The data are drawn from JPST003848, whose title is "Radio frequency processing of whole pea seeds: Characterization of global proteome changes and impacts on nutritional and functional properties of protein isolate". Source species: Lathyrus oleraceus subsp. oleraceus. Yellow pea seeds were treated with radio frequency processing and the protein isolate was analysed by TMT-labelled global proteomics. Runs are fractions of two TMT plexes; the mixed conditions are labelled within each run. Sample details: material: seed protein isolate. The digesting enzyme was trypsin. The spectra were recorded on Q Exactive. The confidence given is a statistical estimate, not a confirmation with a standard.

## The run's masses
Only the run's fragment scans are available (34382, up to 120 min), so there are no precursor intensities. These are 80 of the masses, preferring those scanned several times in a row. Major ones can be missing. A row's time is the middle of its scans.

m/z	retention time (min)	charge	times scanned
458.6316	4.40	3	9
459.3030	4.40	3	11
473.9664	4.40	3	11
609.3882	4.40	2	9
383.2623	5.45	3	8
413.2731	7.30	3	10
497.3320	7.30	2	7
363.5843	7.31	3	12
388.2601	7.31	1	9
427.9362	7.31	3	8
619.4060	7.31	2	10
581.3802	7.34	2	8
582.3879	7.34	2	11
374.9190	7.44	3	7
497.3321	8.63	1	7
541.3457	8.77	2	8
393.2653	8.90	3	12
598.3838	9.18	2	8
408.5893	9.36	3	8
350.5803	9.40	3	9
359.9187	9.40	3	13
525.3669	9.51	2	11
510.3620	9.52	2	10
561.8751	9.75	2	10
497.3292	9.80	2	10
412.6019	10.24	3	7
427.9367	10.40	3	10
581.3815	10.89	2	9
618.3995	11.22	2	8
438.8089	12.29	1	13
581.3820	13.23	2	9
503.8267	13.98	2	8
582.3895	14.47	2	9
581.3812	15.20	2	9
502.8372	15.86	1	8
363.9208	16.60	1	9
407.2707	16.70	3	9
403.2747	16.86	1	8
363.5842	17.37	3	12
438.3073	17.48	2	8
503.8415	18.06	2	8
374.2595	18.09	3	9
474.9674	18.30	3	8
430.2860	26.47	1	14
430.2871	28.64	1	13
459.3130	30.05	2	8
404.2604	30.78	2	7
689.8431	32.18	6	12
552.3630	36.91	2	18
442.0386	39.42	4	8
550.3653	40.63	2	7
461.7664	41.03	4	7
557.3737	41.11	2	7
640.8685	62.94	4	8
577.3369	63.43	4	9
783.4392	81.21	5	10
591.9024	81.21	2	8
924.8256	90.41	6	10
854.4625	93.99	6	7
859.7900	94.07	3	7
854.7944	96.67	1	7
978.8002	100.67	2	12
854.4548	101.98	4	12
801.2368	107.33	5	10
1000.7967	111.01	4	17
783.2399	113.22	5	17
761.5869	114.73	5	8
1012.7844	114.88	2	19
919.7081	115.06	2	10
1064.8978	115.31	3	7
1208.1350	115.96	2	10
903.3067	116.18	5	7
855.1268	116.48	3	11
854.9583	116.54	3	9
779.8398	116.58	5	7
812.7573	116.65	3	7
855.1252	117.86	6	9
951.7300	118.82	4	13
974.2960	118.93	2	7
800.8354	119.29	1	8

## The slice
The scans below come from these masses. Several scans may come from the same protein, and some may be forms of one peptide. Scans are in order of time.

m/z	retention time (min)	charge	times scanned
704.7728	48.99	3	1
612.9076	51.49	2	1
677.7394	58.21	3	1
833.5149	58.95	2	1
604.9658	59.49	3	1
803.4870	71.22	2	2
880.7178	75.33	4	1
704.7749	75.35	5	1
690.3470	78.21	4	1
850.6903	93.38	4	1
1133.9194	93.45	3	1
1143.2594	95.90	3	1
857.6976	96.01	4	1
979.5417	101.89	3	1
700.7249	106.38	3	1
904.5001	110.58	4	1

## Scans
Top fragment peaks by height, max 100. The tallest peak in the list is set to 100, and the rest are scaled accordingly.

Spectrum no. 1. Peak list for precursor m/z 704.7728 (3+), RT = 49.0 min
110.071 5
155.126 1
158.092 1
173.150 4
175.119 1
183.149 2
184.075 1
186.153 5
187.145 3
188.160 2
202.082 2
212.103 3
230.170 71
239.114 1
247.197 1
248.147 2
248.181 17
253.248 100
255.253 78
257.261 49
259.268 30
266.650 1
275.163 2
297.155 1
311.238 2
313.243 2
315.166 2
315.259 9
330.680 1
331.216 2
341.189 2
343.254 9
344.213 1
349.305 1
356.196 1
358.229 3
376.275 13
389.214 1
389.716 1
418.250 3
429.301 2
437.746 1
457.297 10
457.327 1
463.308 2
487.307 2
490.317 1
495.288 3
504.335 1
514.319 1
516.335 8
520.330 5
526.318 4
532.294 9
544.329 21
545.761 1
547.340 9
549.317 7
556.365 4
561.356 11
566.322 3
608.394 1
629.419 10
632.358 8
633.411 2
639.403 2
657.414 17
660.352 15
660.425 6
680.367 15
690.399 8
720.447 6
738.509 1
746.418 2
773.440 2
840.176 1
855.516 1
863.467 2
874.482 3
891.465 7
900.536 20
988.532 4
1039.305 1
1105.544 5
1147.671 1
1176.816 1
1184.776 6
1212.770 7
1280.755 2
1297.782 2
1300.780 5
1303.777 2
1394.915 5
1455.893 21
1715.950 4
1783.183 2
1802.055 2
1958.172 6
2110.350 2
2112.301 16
Matched peaks: y1 +K(tmt) at 376.275, y2 +Q at 504.335, y3 +G at 561.356, y4 +E at 690.399, y6 +PI at 900.536, y9 +PTK(tmt) at 1455.893, b1 +(tmt)-I at 343.254, b2 +N at 457.297, b3 +S at 544.329, b4 +I at 657.414, b6 +PT at 855.516, b7 +K(tmt) at 1212.770, y2-NH3 at 487.307, b3-H2O at 526.318, b4-H2O at 639.403, a1 at 315.259, a2 at 429.301, a3 at 516.335, a4 at 629.419, a7 at 1184.776, parent at 2112.301, int. NSI-H2O at 297.155, int. NSI at 315.166, int. PTK(tmt) at 556.365, intact tag at 230.170
Putative peptide: (tmt)-INSIPTK(tmt)PIEGQK(tmt)
How sure: almost certain
Protein: Phosphoglucomutase, chloroplastic (PGMP, Q9SM59)

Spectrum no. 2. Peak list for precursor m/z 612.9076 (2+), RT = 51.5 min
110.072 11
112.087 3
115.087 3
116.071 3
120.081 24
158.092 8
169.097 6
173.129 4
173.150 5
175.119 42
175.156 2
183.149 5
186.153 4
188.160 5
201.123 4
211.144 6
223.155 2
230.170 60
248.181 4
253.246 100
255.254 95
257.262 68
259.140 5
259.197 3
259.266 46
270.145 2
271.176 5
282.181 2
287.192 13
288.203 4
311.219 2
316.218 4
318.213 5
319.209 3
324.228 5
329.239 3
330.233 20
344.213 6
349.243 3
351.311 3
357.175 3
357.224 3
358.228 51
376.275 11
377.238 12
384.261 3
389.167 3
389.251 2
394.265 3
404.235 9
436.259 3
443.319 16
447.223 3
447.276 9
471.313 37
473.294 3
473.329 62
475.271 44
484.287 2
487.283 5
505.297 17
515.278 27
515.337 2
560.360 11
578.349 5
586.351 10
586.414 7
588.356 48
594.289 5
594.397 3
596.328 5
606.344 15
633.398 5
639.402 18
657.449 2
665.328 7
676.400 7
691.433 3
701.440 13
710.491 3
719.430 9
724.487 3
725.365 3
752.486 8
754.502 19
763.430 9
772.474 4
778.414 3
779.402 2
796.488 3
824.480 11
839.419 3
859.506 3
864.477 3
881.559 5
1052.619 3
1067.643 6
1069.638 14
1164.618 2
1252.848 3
Matched peaks: y1 +K(tmt) at 376.275, y2 +P at 473.329, y3 +L at 586.414, y4 +A at 657.449, y5 +P at 754.502, b1 +(tmt)-G at 287.192, b2 +A at 358.228, b3 +I at 471.313, b5 +PA at 639.402, b6 +L at 752.486, a1 at 259.197, a2 at 330.233, a3 at 443.319, a6 at 724.487, int. AIP at 282.181, intact tag at 230.170
Putative peptide: (tmt)-GAIPALPK(tmt)
How sure: almost certain
Protein: fructokinase (KIW84_057973, A0A9D4X4P7)
Likely interfering peptide: (tmt)-FQTLFENENGHIR/3 at m/z 611.99, with y1 at 175.119, y2 at 288.203, b2 at 505.297, y5 at 596.328, b3 at 606.344, b4 at 719.430, y6 at 725.365

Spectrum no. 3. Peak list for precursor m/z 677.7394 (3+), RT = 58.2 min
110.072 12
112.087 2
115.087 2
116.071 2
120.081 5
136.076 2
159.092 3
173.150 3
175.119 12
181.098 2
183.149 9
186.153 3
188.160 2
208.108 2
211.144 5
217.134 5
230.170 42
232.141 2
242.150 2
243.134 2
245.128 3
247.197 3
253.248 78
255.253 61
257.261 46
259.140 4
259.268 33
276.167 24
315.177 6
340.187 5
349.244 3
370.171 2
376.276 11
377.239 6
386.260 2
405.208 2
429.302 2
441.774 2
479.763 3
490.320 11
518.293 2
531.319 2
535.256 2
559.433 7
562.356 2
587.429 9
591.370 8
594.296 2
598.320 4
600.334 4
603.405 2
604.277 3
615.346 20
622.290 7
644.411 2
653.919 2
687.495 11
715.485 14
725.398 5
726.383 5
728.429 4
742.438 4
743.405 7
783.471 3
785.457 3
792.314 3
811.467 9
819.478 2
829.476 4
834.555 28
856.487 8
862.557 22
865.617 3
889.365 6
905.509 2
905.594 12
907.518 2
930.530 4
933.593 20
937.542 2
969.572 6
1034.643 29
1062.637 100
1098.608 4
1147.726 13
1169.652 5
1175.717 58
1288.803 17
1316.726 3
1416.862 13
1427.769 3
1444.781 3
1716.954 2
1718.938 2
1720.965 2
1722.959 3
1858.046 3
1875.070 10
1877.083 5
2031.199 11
Matched peaks: y1 +R at 175.119, y2 +T at 276.167, y3 +E at 405.208, y4 +I at 518.293, y5 +P at 615.346, y6 +Q at 743.405, y7 +I at 856.487, y8 +L at 969.572, y9 +E at 1098.608, y10 +A at 1169.652, y11 +F at 1316.726, y12 +Q at 1444.781, b1 +(tmt)-K(tmt) at 587.429, b2 +Q at 715.485, b3 +F at 862.557, b4 +A at 933.593, b5 +E at 1062.637, b6 +L at 1175.717, b7 +I at 1288.803, b8 +Q at 1416.862, y2-NH3 at 259.140, y5-NH3 at 598.320, y6-H2O at 725.398, y6-NH3 at 726.383, b2-H2O++ at 349.244, a1 at 559.433, a2 at 687.495, a3 at 834.555, a4 at 905.594, a5 at 1034.643, a6 at 1147.726, parent at 2031.199, int. PI-CO at 183.149, int. PI at 211.144, int. IQ at 242.150, int. EL at 243.134, int. PIE at 340.187, R-NH3 immonium at 112.087, F immonium at 120.081, intact tag at 230.170
Putative peptide: (tmt)-K(tmt)QFAELIQPIETR
How sure: almost certain
Protein: Cytidyltransferase-like domain-containing protein (KIW84_024595, A0A9D4YHA1)

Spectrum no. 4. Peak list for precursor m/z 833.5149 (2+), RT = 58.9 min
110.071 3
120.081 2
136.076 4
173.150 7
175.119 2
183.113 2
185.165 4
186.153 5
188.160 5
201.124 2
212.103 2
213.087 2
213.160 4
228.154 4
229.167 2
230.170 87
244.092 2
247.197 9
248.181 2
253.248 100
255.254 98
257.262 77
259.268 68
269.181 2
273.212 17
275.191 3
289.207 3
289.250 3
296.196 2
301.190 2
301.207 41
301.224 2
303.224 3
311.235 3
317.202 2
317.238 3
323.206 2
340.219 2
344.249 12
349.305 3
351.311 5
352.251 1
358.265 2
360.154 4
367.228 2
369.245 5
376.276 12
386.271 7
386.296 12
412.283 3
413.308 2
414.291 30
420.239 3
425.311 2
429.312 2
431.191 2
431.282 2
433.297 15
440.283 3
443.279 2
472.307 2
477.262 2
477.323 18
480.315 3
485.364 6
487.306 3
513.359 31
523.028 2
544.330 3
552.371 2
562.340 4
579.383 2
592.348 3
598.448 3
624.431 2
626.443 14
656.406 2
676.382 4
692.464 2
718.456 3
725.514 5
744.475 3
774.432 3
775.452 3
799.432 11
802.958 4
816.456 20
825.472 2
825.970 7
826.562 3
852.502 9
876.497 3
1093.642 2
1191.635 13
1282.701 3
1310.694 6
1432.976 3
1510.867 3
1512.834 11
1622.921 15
Matched peaks: none
Putative peptide: no confident match

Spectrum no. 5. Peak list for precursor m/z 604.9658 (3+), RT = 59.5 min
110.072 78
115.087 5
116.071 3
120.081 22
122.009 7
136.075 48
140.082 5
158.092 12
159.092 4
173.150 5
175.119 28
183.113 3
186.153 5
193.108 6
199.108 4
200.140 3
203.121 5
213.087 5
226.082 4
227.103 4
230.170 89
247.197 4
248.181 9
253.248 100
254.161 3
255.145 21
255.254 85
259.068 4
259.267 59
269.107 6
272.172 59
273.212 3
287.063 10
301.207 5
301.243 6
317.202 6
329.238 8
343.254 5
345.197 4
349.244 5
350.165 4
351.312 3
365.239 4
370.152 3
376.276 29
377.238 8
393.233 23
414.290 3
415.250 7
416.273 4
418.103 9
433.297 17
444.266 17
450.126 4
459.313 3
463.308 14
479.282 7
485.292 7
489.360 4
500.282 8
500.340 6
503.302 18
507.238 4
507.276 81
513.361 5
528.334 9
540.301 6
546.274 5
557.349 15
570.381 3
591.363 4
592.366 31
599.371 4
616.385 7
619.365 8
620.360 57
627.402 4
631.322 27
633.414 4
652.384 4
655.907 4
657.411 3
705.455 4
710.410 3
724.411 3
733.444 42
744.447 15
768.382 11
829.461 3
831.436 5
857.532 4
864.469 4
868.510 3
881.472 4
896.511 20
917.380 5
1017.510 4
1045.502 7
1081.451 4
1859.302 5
Matched peaks: y1 +R at 175.119, y2 +P at 272.172, y4 +VE at 500.282, y5 +M at 631.322, y6 +H at 768.382, y7 +C[+45.9877] at 917.380, b1 +[+229.1629]-Y at 393.233, b2 +N at 507.276, b3 +I at 620.360, b4 +L at 733.444, b5 +Y at 896.511, b6 +C[+45.9877] at 1045.502, y1-NH3 at 158.092, y2-H2O at 254.161, y2-NH3 at 255.145, a1 at 365.239, a2 at 479.282, a3 at 592.366, a5 at 868.510, a6 at 1017.510, int. EP-CO at 199.108, int. EP at 227.103, int. C[+45.9877]H-CO at 259.068, int. HM at 269.107, int. C[+45.9877]H at 287.063, int. C[+45.9877]HM at 418.103, int. YC[+45.9877]H at 450.126, H immonium at 110.072, Y immonium at 136.075, intact tag at 230.170
Putative peptide: [+229.1629]-YNILYC[+45.9877]HMVEPR
How sure: more likely than not
Alternatives: [+229.1629]-YNLLYC[+45.9877]HMVEPR - less likely
I/L variants: identical fragment masses.
Protein: 12-oxophytodienoate reductase 11 (PsOPR4, Q76FR8)

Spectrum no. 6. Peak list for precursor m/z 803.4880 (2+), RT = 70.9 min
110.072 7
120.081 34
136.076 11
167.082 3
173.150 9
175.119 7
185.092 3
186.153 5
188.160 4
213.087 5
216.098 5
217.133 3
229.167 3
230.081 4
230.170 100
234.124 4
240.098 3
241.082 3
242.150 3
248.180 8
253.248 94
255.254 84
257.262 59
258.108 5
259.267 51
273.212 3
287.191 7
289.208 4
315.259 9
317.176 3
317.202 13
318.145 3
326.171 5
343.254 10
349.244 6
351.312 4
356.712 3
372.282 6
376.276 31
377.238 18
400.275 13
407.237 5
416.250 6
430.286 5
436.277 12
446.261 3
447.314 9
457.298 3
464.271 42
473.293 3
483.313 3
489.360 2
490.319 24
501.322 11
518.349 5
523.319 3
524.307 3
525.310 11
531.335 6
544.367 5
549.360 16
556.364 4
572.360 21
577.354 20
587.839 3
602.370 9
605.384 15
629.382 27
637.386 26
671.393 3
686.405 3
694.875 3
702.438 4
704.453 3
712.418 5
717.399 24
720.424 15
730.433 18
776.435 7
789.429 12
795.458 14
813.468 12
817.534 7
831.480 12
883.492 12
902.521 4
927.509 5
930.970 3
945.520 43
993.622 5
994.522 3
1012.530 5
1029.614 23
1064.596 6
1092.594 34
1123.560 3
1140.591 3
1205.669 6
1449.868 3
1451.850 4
Matched peaks: y1 +K(tmt) at 376.276, y2 +A at 447.314, y3 +A at 518.349, y4 +S at 605.384, y5 +V at 704.453, y6 +L at 817.534, y8 +PD at 1029.614, b1 +(tmt)-S at 317.202, b2 +F at 464.271, b3 +I at 577.354, b5 +PD at 789.429, b6 +L at 902.521, y2-NH3 at 430.286, y3-NH3 at 501.322, b2-H2O at 446.261, a1 at 289.208, a2 at 436.277, a3 at 549.360, int. IPD at 326.171, F immonium at 120.081, intact tag at 230.170
Putative peptide: (tmt)-SFIPDLVSAAK(tmt)
How sure: almost certain
Protein: Exportin-1 (KIW84_073852, A0A9D4VSI0)
Likely interfering peptide: (tmt)-GITAGTTNFLQEYM(ox)FNK(tmt)/3 at m/z 803.76, with b2 at 400.275, y2 at 490.319, b4 at 572.360, b5 at 629.382, y3 at 637.386, b6 at 730.433, b7 at 831.480, b8 at 945.520, b9 at 1092.594, b10 at 1205.669

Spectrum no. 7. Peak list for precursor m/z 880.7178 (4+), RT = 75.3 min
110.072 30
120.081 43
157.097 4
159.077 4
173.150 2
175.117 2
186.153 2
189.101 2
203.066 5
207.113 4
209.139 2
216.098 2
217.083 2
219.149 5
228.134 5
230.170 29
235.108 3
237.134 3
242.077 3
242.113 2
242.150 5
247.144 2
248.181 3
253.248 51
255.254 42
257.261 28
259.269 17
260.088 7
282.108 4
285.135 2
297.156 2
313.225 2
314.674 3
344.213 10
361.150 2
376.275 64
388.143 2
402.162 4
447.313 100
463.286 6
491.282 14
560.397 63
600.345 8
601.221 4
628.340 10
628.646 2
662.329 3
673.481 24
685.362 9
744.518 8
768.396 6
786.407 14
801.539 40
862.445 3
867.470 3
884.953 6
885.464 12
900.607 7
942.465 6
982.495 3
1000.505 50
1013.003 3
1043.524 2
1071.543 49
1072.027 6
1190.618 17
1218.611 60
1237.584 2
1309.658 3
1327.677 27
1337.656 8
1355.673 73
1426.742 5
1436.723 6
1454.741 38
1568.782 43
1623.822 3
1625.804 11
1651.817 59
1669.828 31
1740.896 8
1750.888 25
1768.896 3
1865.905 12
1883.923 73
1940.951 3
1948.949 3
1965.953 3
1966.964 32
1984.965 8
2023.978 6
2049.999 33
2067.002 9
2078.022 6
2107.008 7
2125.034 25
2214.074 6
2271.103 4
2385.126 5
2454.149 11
Matched peaks: y1 +K(tmt) at 376.275, y2 +A at 447.313, y3 +L at 560.397, y4 +L at 673.481, y5 +A at 744.518, y6 +G at 801.539, y7 +V at 900.607, b1 +(tmt)-N at 344.213, b2 +F at 491.282, b3 +H at 628.340, b3++ at 314.674, b4 +G at 685.362, b5 +T at 786.407, b7 +VD at 1000.505, b8 +A at 1071.543, b9 +F at 1218.611, b10 +H at 1355.673, b11 +V at 1454.741, b12 +N at 1568.782, b13 +T at 1669.828, b14 +V at 1768.896, b14++ at 884.953, b15 +D at 1883.923, b15++ at 942.465, b15+++ at 628.646, b16 +T at 1984.965, b16+++ at 662.329, b18++ +TG at 1072.027, b19 +A at 2214.074, b20 +G at 2271.103, y24-NH3++ at 1309.658, b5-H2O at 768.396, b6-H2O at 867.470, b7-H2O at 982.495, b10-H2O at 1337.656, b11-H2O at 1436.723, b13-H2O at 1651.817, b14-H2O at 1750.888, b15-H2O at 1865.905, b16-H2O at 1966.964, b18-H2O at 2125.034, a2 at 463.286, a3 at 600.345, a9 at 1190.618, a10 at 1327.677, a11 at 1426.742, a14 at 1740.896, int. VG at 157.097, int. GT at 159.077, int. DS at 203.066, int. SF-CO at 207.113, int. HV-CO at 209.139, int. NT at 216.098, int. DT at 217.083, int. FV-CO at 219.149, int. VGA at 228.134, int. SF at 235.108, int. HV at 237.134, int. GDS-H2O at 242.077, int. GAL at 242.150, int. FV at 247.144, int. GDS at 260.088, int. FH at 285.135, H immonium at 110.072, F immonium at 120.081, intact tag at 230.170
Putative peptide: (tmt)-NFHGTVDAFHVNTVDTTGAGDSFVGALLAK(tmt)
How sure: almost certain
Protein: fructokinase (KIW84_057973, A0A9D4X4P7)

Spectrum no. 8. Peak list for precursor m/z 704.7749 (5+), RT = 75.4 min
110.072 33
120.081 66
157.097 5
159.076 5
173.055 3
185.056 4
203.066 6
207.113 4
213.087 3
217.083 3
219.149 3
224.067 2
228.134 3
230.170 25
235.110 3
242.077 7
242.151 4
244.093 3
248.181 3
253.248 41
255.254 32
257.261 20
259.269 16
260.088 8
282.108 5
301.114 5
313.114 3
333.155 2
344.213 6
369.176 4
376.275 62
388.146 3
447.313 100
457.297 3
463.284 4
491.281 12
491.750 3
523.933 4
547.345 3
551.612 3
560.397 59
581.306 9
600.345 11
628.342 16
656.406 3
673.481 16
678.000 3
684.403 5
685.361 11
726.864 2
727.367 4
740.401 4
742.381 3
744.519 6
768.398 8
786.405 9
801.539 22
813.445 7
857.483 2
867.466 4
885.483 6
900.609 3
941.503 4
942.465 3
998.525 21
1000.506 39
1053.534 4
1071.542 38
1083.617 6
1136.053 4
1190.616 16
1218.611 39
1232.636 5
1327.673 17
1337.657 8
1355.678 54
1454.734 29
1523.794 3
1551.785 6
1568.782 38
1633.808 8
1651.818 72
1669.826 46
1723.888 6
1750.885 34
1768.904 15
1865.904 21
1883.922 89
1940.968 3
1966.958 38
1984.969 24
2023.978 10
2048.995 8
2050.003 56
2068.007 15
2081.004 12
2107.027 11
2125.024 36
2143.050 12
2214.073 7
Same neutral mass as scan 7, at another charge and at about the same time. Recurring here: scan 7's b19, y1, y2, y3, y4, y5, y6 and y7.
Matched peaks: y1 +K(tmt) at 376.275, y2 +A at 447.313, y3 +L at 560.397, y4 +L at 673.481, y5 +A at 744.519, y6 +G at 801.539, y7 +V at 900.609, b1 +(tmt)-N at 344.213, b2 +F at 491.281, b3 +H at 628.342, b4 +G at 685.361, b5 +T at 786.405, b6 +V at 885.483, b7 +D at 1000.506, b8 +A at 1071.542, b9 +F at 1218.611, b10 +H at 1355.678, b11 +V at 1454.734, b12 +N at 1568.782, b13 +T at 1669.826, b14 +V at 1768.904, b15 +D at 1883.922, b15++ at 942.465, b16 +T at 1984.969, b18 +TG at 2143.050, b19 +A at 2214.073, b20++ +G at 1136.053, b5-H2O at 768.398, b6-H2O at 867.466, b7-H2O++ at 491.750, b8-H2O at 1053.534, b10-H2O at 1337.657, b13-H2O at 1651.818, b14-H2O at 1750.885, b15-H2O at 1865.904, b16-H2O at 1966.958, b17-H2O at 2068.007, b18-H2O at 2125.024, a2 at 463.284, a3 at 600.345, a6 at 857.483, a9 at 1190.616, a10 at 1327.673, int. VG at 157.097, int. GT at 159.076, int. GD at 173.055, int. DS-H2O at 185.056, int. DS at 203.066, int. SF-CO at 207.113, int. DT at 217.083, int. VGA at 228.134, int. SF at 235.110, int. GDS-H2O at 242.077, int. GAL at 242.151, int. AGD at 244.093, int. GDS at 260.088, int. GAGD at 301.114, H immonium at 110.072, F immonium at 120.081, intact tag at 230.170
Putative peptide: (tmt)-NFHGTVDAFHVNTVDTTGAGDSFVGALLAK(tmt)
How sure: almost certain
Protein: fructokinase (KIW84_057973, A0A9D4X4P7)

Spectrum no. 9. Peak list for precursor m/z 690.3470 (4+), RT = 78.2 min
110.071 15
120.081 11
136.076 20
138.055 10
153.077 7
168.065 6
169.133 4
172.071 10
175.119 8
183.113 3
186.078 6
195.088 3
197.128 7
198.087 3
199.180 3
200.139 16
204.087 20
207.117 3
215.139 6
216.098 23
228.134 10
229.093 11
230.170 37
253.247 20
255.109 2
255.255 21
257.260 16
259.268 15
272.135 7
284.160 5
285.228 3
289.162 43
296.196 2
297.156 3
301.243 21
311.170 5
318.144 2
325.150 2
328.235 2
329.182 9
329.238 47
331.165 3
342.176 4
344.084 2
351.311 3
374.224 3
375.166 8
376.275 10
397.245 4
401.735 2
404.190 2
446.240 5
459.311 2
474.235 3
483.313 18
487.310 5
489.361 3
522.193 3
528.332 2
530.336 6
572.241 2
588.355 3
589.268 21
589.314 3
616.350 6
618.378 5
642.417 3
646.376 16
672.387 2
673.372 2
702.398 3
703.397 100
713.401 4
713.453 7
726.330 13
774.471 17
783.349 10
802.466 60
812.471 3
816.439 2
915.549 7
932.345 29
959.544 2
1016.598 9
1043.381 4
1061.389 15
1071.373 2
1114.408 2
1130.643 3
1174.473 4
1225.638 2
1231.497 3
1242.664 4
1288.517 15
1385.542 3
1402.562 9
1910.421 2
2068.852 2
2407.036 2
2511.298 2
Matched peaks: y1 +R at 175.119, y2 +N at 289.162, y3 +D at 404.190, y5 +GQ at 589.268, y6 +H at 726.330, y7 +G at 783.349, y8 +C[+45.9877] at 932.345, y9 +E at 1061.389, y10 +I at 1174.473, y11 +G at 1231.497, y12 +G at 1288.517, y13 +N at 1402.562, b1 +[+229.1629]-V at 329.238, b3 +PG at 483.313, b4 +Y at 646.376, b5 +G at 703.397, b6 +V at 802.466, b7 +I at 915.549, b8 +T at 1016.598, b9 +N at 1130.643, y2-NH3 at 272.135, y5-NH3 at 572.241, y9-H2O at 1043.381, y9-H2O++ at 522.193, y13-NH3 at 1385.542, a1 at 301.243, a4 at 618.378, a6 at 774.471, int. NG at 172.071, int. GH at 195.088, int. IT-H2O at 197.128, int. TN-H2O at 198.087, int. NI-CO at 200.139, int. IT at 215.139, int. TN at 216.098, int. NI at 228.134, int. NGG at 229.093, int. ITN-H2O at 311.170, int. PGY at 318.144, int. ITN at 329.182, int. INGG at 342.176, int. C[+45.9877]GH at 344.084, int. PGYG at 375.166, int. PGYGV at 474.235, H immonium at 110.071, Y immonium at 136.076, intact tag at 230.170
Putative peptide: [+229.1629]-VPGYGVITNIINGGIEC[+45.9877]GHGQDNR
How sure: highly likely
Protein: Endochitinase (P36907)

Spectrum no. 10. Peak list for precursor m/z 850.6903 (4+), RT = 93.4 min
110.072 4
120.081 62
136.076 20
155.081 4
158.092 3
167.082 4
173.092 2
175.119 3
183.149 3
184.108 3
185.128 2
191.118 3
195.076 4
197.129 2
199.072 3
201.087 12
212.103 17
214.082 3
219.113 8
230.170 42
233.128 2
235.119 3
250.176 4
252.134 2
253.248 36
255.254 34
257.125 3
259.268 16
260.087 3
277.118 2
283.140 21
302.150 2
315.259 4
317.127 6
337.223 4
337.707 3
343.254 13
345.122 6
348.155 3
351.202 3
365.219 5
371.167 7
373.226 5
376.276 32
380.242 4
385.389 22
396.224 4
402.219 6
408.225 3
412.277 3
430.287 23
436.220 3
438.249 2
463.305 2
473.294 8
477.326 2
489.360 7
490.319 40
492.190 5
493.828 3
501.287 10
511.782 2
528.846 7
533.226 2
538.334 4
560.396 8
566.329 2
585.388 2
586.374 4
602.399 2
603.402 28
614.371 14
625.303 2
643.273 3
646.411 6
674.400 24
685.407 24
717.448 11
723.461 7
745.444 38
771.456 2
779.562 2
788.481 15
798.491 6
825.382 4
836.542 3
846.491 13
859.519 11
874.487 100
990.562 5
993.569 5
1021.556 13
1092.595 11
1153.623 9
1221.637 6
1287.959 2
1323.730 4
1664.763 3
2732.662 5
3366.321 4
Matched peaks: y1 +K(tmt) at 376.276, y2 +N at 490.319, y3 +L at 603.402, y5 +NA at 788.481, y6 +A at 859.519, y7 +M at 990.562, y8 +Y at 1153.623, y10 +GL at 1323.730, b1 +(tmt)-L at 343.254, b2 +S at 430.287, b5 +PFA at 745.444, b6 +E at 874.487, b7 +F at 1021.556, b8 +A at 1092.595, b9 +E at 1221.637, y2-NH3 at 473.294, y3-H2O at 585.388, y3-NH3 at 586.374, y5-NH3 at 771.456, b2-H2O at 412.277, b14-NH3 at 1664.763, a1 at 315.259, a5 at 717.448, a6 at 846.491, int. AE-CO at 173.092, int. NP-CO at 184.108, int. AL at 185.128, int. FA-CO at 191.118, int. AE at 201.087, int. NP at 212.103, int. FA at 219.113, int. ANA at 257.125, int. SGD at 260.087, int. EF at 277.118, int. PNA at 283.140, int. MAN at 317.127, int. FAE at 348.155, int. PNAL at 396.224, int. PNALGL at 566.329, F immonium at 120.081, Y immonium at 136.076, intact tag at 230.170
Putative peptide: (tmt)-LSPFAEFAESGDSNPNALGLYMANALNK(tmt)
How sure: almost certain
Protein: 12-oxophytodienoate reductase 11 (PsOPR4, Q76FR8)

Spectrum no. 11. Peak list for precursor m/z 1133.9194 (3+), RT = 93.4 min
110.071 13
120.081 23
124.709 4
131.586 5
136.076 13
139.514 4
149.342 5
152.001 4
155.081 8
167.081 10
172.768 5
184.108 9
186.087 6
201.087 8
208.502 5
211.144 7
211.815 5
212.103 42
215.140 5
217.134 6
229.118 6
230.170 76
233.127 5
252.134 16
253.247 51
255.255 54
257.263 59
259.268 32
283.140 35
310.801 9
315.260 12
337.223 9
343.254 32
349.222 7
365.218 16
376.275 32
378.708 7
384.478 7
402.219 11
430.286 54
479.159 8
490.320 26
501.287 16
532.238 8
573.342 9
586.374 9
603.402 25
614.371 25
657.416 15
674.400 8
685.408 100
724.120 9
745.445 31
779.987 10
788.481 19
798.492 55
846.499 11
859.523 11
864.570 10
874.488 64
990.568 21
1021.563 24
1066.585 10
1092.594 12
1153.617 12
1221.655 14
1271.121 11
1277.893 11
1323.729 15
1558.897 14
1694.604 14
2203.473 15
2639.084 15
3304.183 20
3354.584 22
The same neutral mass as scan 10, at another charge and at about the same time. Recurring here: that scan's y1, y2, y3, y5, y6, y7, y8 and y10.
Matched peaks: y1 +K(tmt) at 376.275, y2 +N at 490.320, y3 +L at 603.402, y5 +NA at 788.481, y6 +A at 859.523, y7 +M at 990.568, y8 +Y at 1153.617, y10 +GL at 1323.729, b1 +(tmt)-L at 343.254, b2 +S at 430.286, b4 +PF at 674.400, b5 +A at 745.445, b6 +E at 874.488, b7 +F at 1021.563, b8 +A at 1092.594, y3-NH3 at 586.374, y4-NH3 at 657.416, a1 at 315.260, int. PNA at 283.140, F immonium at 120.081, Y immonium at 136.076, intact tag at 230.170
Putative peptide: (tmt)-LSPFAEFAESGDSNPNALGLYMANALNK(tmt)
How sure: almost certain
Protein: 12-oxophytodienoate reductase 11 (PsOPR4, Q76FR8)

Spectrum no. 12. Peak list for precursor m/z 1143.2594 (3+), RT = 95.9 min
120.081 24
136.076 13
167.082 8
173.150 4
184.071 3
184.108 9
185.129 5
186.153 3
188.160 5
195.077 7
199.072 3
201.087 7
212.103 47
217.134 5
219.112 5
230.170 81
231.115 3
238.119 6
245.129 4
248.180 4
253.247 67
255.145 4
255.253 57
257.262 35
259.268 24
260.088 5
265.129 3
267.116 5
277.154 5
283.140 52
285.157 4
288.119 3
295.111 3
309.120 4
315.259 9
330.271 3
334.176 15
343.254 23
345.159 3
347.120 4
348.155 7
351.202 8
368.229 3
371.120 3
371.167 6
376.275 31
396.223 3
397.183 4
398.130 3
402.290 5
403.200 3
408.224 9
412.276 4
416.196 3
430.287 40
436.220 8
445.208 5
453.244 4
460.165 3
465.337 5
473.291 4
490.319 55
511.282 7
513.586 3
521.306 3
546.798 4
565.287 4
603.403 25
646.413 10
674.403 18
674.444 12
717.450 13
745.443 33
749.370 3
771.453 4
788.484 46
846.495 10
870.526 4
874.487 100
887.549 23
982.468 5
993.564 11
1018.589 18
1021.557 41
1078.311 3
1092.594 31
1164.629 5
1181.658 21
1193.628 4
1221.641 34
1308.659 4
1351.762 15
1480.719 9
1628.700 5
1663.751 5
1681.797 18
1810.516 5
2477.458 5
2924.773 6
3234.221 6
Matched peaks: y1 +K(tmt) at 376.275, y2 +N at 490.319, y3 +L at 603.403, y4 +A at 674.444, y5 +N at 788.484, y6 +V at 887.549, y7 +M at 1018.589, y8 +Y at 1181.658, y10 +GL at 1351.762, b1 +(tmt)-L at 343.254, b2 +S at 430.287, b4 +PF at 674.403, b5 +A at 745.443, b6 +E at 874.487, b7 +F at 1021.557, b8 +A at 1092.594, b9 +E at 1221.641, b10 +S at 1308.659, b12 +GD at 1480.719, b14 +SN at 1681.797, y2-NH3 at 473.291, y5-NH3 at 771.453, y6-NH3 at 870.526, y8-NH3 at 1164.629, b2-H2O at 412.276, a1 at 315.259, a2 at 402.290, a4 at 646.413, a5 at 717.450, a6 at 846.495, a7 at 993.564, int. NP-CO at 184.108, int. AL at 185.129, int. AE at 201.087, int. NP at 212.103, int. PF-CO at 217.134, int. FA at 219.112, int. MV at 231.115, int. PF at 245.129, int. SGD at 260.088, int. YM-CO at 267.116, int. LY at 277.154, int. PNA at 283.140, int. VNA at 285.157, int. AES at 288.119, int. YM at 295.111, int. GLY at 334.176, int. MVN at 345.159, int. SGDS at 347.120, int. FAE at 348.155, int. PNAL at 396.223, int. NPNA at 397.183, int. SPFA at 403.200, int. MVNA at 416.196, int. PFAE at 445.208, int. PNALG at 453.244, F immonium at 120.081, Y immonium at 136.076, intact tag at 230.170
Putative peptide: (tmt)-LSPFAEFAESGDSNPNALGLYMVNALNK(tmt)
How sure: almost certain
Protein: a variant or close relative of 12-oxophytodienoate reductase 11 (PsOPR4, Q76FR8)

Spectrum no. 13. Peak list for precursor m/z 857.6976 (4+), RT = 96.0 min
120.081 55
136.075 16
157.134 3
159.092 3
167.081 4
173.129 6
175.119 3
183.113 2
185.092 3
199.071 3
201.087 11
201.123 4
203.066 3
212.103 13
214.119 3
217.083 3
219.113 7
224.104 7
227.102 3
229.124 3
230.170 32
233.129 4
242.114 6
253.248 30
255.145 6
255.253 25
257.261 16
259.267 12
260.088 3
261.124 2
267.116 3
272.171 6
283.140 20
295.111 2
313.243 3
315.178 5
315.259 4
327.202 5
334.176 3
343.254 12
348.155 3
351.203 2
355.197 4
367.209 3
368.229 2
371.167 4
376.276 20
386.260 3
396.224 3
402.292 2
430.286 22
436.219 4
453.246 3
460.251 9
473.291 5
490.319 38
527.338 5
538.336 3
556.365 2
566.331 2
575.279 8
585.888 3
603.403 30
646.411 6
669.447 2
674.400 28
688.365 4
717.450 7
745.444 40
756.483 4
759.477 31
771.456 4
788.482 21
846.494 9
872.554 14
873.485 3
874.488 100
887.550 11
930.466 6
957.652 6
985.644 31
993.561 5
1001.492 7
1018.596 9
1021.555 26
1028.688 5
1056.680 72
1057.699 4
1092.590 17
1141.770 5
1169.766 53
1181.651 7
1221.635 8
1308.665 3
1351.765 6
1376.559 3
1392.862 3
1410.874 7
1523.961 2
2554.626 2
The same neutral mass as scan 12, in a different charge state and at about the same time. The peaks in common include that scan's y1, y2, y3, y5, y6, y7, y8 and y10.
Matched peaks: y1 +K(tmt) at 376.276, y2 +N at 490.319, y3 +L at 603.403, y5 +NA at 788.482, y6 +V at 887.550, y7 +M at 1018.596, y8 +Y at 1181.651, y10 +GL at 1351.765, b1 +(tmt)-L at 343.254, b2 +S at 430.286, b3 +P at 527.338, b5 +FA at 745.444, b6 +E at 874.488, b7 +F at 1021.555, b8 +A at 1092.590, b9 +E at 1221.635, b10 +S at 1308.665, y2-NH3 at 473.291, y5-NH3 at 771.456, a1 at 315.259, a2 at 402.292, a5 at 717.450, a6 at 846.494, a7 at 993.561, int. SP-H2O at 167.081, int. SP at 185.092, int. ES-H2O at 199.071, int. AE at 201.087, int. DS at 203.066, int. NP at 212.103, int. VN at 214.119, int. ES at 217.083, int. FA at 219.113, int. SGD at 260.088, int. YM-CO at 267.116, int. PNA at 283.140, int. YM at 295.111, int. GLY at 334.176, int. FAE at 348.155, int. PNAL at 396.224, int. PNALG at 453.246, int. PNALGL at 566.331, F immonium at 120.081, Y immonium at 136.075, intact tag at 230.170
Putative peptide: (tmt)-LSPFAEFAESGDSNPNALGLYMVNALNK(tmt)
How sure: almost certain
Protein: a variant or close relative of 12-oxophytodienoate reductase 11 (PsOPR4, Q76FR8)

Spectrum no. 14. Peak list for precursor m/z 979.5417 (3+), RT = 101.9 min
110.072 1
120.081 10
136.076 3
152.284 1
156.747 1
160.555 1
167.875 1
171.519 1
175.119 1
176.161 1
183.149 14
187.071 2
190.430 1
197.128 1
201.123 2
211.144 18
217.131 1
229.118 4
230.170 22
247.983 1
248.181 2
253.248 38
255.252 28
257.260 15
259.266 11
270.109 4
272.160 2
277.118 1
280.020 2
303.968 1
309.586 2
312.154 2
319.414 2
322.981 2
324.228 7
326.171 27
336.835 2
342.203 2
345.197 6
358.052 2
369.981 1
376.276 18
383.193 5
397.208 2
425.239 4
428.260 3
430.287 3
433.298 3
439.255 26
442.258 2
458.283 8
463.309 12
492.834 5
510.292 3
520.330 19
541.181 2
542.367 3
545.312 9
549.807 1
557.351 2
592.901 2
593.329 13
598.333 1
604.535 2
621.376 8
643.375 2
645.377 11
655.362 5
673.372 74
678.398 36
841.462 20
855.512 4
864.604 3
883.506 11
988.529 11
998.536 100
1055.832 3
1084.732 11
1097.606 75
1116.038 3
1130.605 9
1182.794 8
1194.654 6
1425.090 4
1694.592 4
Matched peaks: y1 +K(tmt) at 376.276, y2 +S at 463.309, y3 +G at 520.330, y4 +T at 621.376, y5 +G at 678.398, y6 +Y at 841.462, y7 +F at 988.529, y9 +AA at 1130.605, b1 +(tmt)-D at 345.197, b2 +L at 458.283, b3 +S at 545.312, b4 +Q at 673.372, b6 +PI at 883.506, b7 +D at 998.536, b8 +V at 1097.606, b9 +P at 1194.654, b4-H2O at 655.362, a2 at 430.287, a4 at 645.377, a6 at 855.512, int. PI-CO at 183.149, int. DA at 187.071, int. VP at 197.128, int. LS at 201.123, int. PI at 211.144, int. ID at 229.118, int. ATV at 272.160, int. DVP at 312.154, int. PLL at 324.228, int. PID at 326.171, int. LLD at 342.203, int. PIDV at 425.239, int. PLLD at 439.255, int. PLLDA at 510.292, F immonium at 120.081, Y immonium at 136.076, intact tag at 230.170
Putative peptide: (tmt)-DLSQPIDVPLLDATVAAFYGTGSK(tmt)
How sure: almost certain
Protein: Exportin-1 (KIW84_073852, A0A9D4VSI0)

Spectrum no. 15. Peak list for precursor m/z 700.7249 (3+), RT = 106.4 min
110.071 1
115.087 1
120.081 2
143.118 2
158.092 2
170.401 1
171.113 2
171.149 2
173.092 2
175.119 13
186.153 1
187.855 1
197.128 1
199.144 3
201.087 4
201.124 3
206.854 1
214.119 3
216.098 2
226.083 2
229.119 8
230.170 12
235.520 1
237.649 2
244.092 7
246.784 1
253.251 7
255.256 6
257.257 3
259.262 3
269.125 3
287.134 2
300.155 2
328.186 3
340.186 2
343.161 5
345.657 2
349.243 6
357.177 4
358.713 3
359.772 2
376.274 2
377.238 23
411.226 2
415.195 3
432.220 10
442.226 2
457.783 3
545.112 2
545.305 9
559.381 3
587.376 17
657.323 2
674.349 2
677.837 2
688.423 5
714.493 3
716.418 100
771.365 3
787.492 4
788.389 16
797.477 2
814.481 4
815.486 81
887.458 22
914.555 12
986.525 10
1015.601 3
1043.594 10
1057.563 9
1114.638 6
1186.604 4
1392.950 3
Matched peaks: y1 +R at 175.119, y4 +GAE at 432.220, y5 +I at 545.305, y6 +E at 674.349, y7 +N at 788.389, y8 +V at 887.458, y9 +V at 986.525, y10 +A at 1057.563, y11 +E at 1186.604, b1 +(tmt)-F at 377.238, b3 +PL at 587.376, b4 +E at 716.418, b5 +V at 815.486, b6 +V at 914.555, b7 +E at 1043.594, b8 +A at 1114.638, y1-NH3 at 158.092, y2-NH3 at 287.134, y4-NH3 at 415.195, y6-NH3 at 657.323, y7-NH3 at 771.365, b5-H2O at 797.477, a1 at 349.243, a3 at 559.381, a4 at 688.423, a5 at 787.492, a7 at 1015.601, int. AV-CO at 143.118, int. AV at 171.113, int. VV-CO at 171.149, int. EA-CO at 173.092, int. VV at 199.144, int. EA at 201.087, int. EV-CO at 201.124, int. VN at 214.119, int. NE-CO at 216.098, int. NE-H2O at 226.083, int. EV at 229.119, int. NE at 244.092, int. VEA at 300.155, int. EVV at 328.186, int. PLE at 340.186, int. VNE at 343.161, int. NEI at 357.177, F immonium at 120.081, intact tag at 230.170
Putative peptide: (tmt)-FPLEVVEAVVNEIGAER
How sure: almost certain
Protein: 12-oxophytodienoate reductase 11 (PsOPR4, Q76FR8)

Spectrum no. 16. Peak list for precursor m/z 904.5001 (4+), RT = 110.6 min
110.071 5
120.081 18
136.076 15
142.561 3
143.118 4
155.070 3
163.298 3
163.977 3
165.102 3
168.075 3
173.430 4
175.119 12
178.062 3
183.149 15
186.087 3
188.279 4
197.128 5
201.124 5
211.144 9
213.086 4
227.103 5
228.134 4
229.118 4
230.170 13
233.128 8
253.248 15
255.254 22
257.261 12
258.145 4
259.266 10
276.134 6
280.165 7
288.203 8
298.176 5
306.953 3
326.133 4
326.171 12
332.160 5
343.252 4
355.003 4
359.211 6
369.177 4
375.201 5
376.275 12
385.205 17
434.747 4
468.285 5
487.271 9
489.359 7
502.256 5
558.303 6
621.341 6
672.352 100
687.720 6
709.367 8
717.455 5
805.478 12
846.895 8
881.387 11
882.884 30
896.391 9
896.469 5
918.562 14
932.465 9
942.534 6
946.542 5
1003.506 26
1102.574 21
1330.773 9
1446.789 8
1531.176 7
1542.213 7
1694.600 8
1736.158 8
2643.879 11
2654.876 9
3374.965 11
Matched peaks: y1 +R at 175.119, y2 +I at 288.203, y7 at 805.478, y8 +I at 918.562, b1 +(tmt)-E at 359.211, b2 +Q at 487.271, b3 +A at 558.303, b4 +N at 672.352, b6 +PY at 932.465, b7 +A at 1003.506, b8 +V at 1102.574, int. SLG at 258.145, int. PIS-H2O at 280.165, int. PIS at 298.176, int. PLD at 326.171, int. PYA at 332.160, int. FQV at 375.201, int. PISLG at 468.285, F immonium at 120.081, Y immonium at 136.076, intact tag at 230.170
Putative peptide: (tmt)-EQANPYAVPISLGIFQVLDSPLDITTTTIIR
How sure: highly likely
Protein: Ethanolamine-phosphate cytidylyltransferase (KIW84_033847, A0A9D4XZ43)

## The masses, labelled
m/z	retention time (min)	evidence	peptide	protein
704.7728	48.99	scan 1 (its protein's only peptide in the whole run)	(tmt)-INSIPTK(tmt)PIEGQK(tmt)	PGMP (rests on one peptide)
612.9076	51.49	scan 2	(tmt)-GAIPALPK(tmt)	fructokinase (A0A9D4X4P7)
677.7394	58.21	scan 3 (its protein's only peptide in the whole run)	(tmt)-K(tmt)QFAELIQPIETR	Cytidyltransferase-like domain-containing protein (A0A9D4YHA1) (rests on one peptide)
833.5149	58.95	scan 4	not assigned	-
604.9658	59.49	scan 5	[+229.1629]-YNILYC[+45.9877]HMVEPR (I or L uncertain)	PsOPR4
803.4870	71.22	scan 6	(tmt)-SFIPDLVSAAK(tmt)	Exportin-1 (A0A9D4VSI0)
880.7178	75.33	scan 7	(tmt)-NFHGTVDAFHVNTVDTTGAGDSFVGALLAK(tmt)	fructokinase (A0A9D4X4P7)
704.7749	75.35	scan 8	(tmt)-NFHGTVDAFHVNTVDTTGAGDSFVGALLAK(tmt)	fructokinase (A0A9D4X4P7)
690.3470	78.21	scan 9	[+229.1629]-VPGYGVITNIINGGIEC[+45.9877]GHGQDNR	Endochitinase (P36907)
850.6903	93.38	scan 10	(tmt)-LSPFAEFAESGDSNPNALGLYMANALNK(tmt)	PsOPR4
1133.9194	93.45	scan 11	(tmt)-LSPFAEFAESGDSNPNALGLYMANALNK(tmt)	PsOPR4
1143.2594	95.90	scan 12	(tmt)-LSPFAEFAESGDSNPNALGLYMVNALNK(tmt)	a variant or close relative of PsOPR4
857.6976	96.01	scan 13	(tmt)-LSPFAEFAESGDSNPNALGLYMVNALNK(tmt)	a variant or close relative of PsOPR4
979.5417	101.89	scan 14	(tmt)-DLSQPIDVPLLDATVAAFYGTGSK(tmt)	Exportin-1 (A0A9D4VSI0)
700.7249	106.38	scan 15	(tmt)-FPLEVVEAVVNEIGAER	PsOPR4
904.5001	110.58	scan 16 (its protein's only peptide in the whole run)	(tmt)-EQANPYAVPISLGIFQVLDSPLDITTTTIIR	Ethanolamine-phosphate cytidylyltransferase (A0A9D4XZ43) (rests on one peptide)

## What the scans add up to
- Scans 2, 7 and 8: 2 peptides of fructokinase (KIW84_057973, A0A9D4X4P7). These scans cover residues 250-279 and 312-319 of its 329 residues.
- Scans 5, 10, 11, 12, 13 and 15: 4 peptides of 12-oxophytodienoate reductase 11 (PsOPR4, Q76FR8) or of its close relatives.
- Scans 6 and 14: 2 peptides of Exportin-1 (KIW84_073852, A0A9D4VSI0). These scans cover residues 8-31 and 139-149 of its 1077 residues.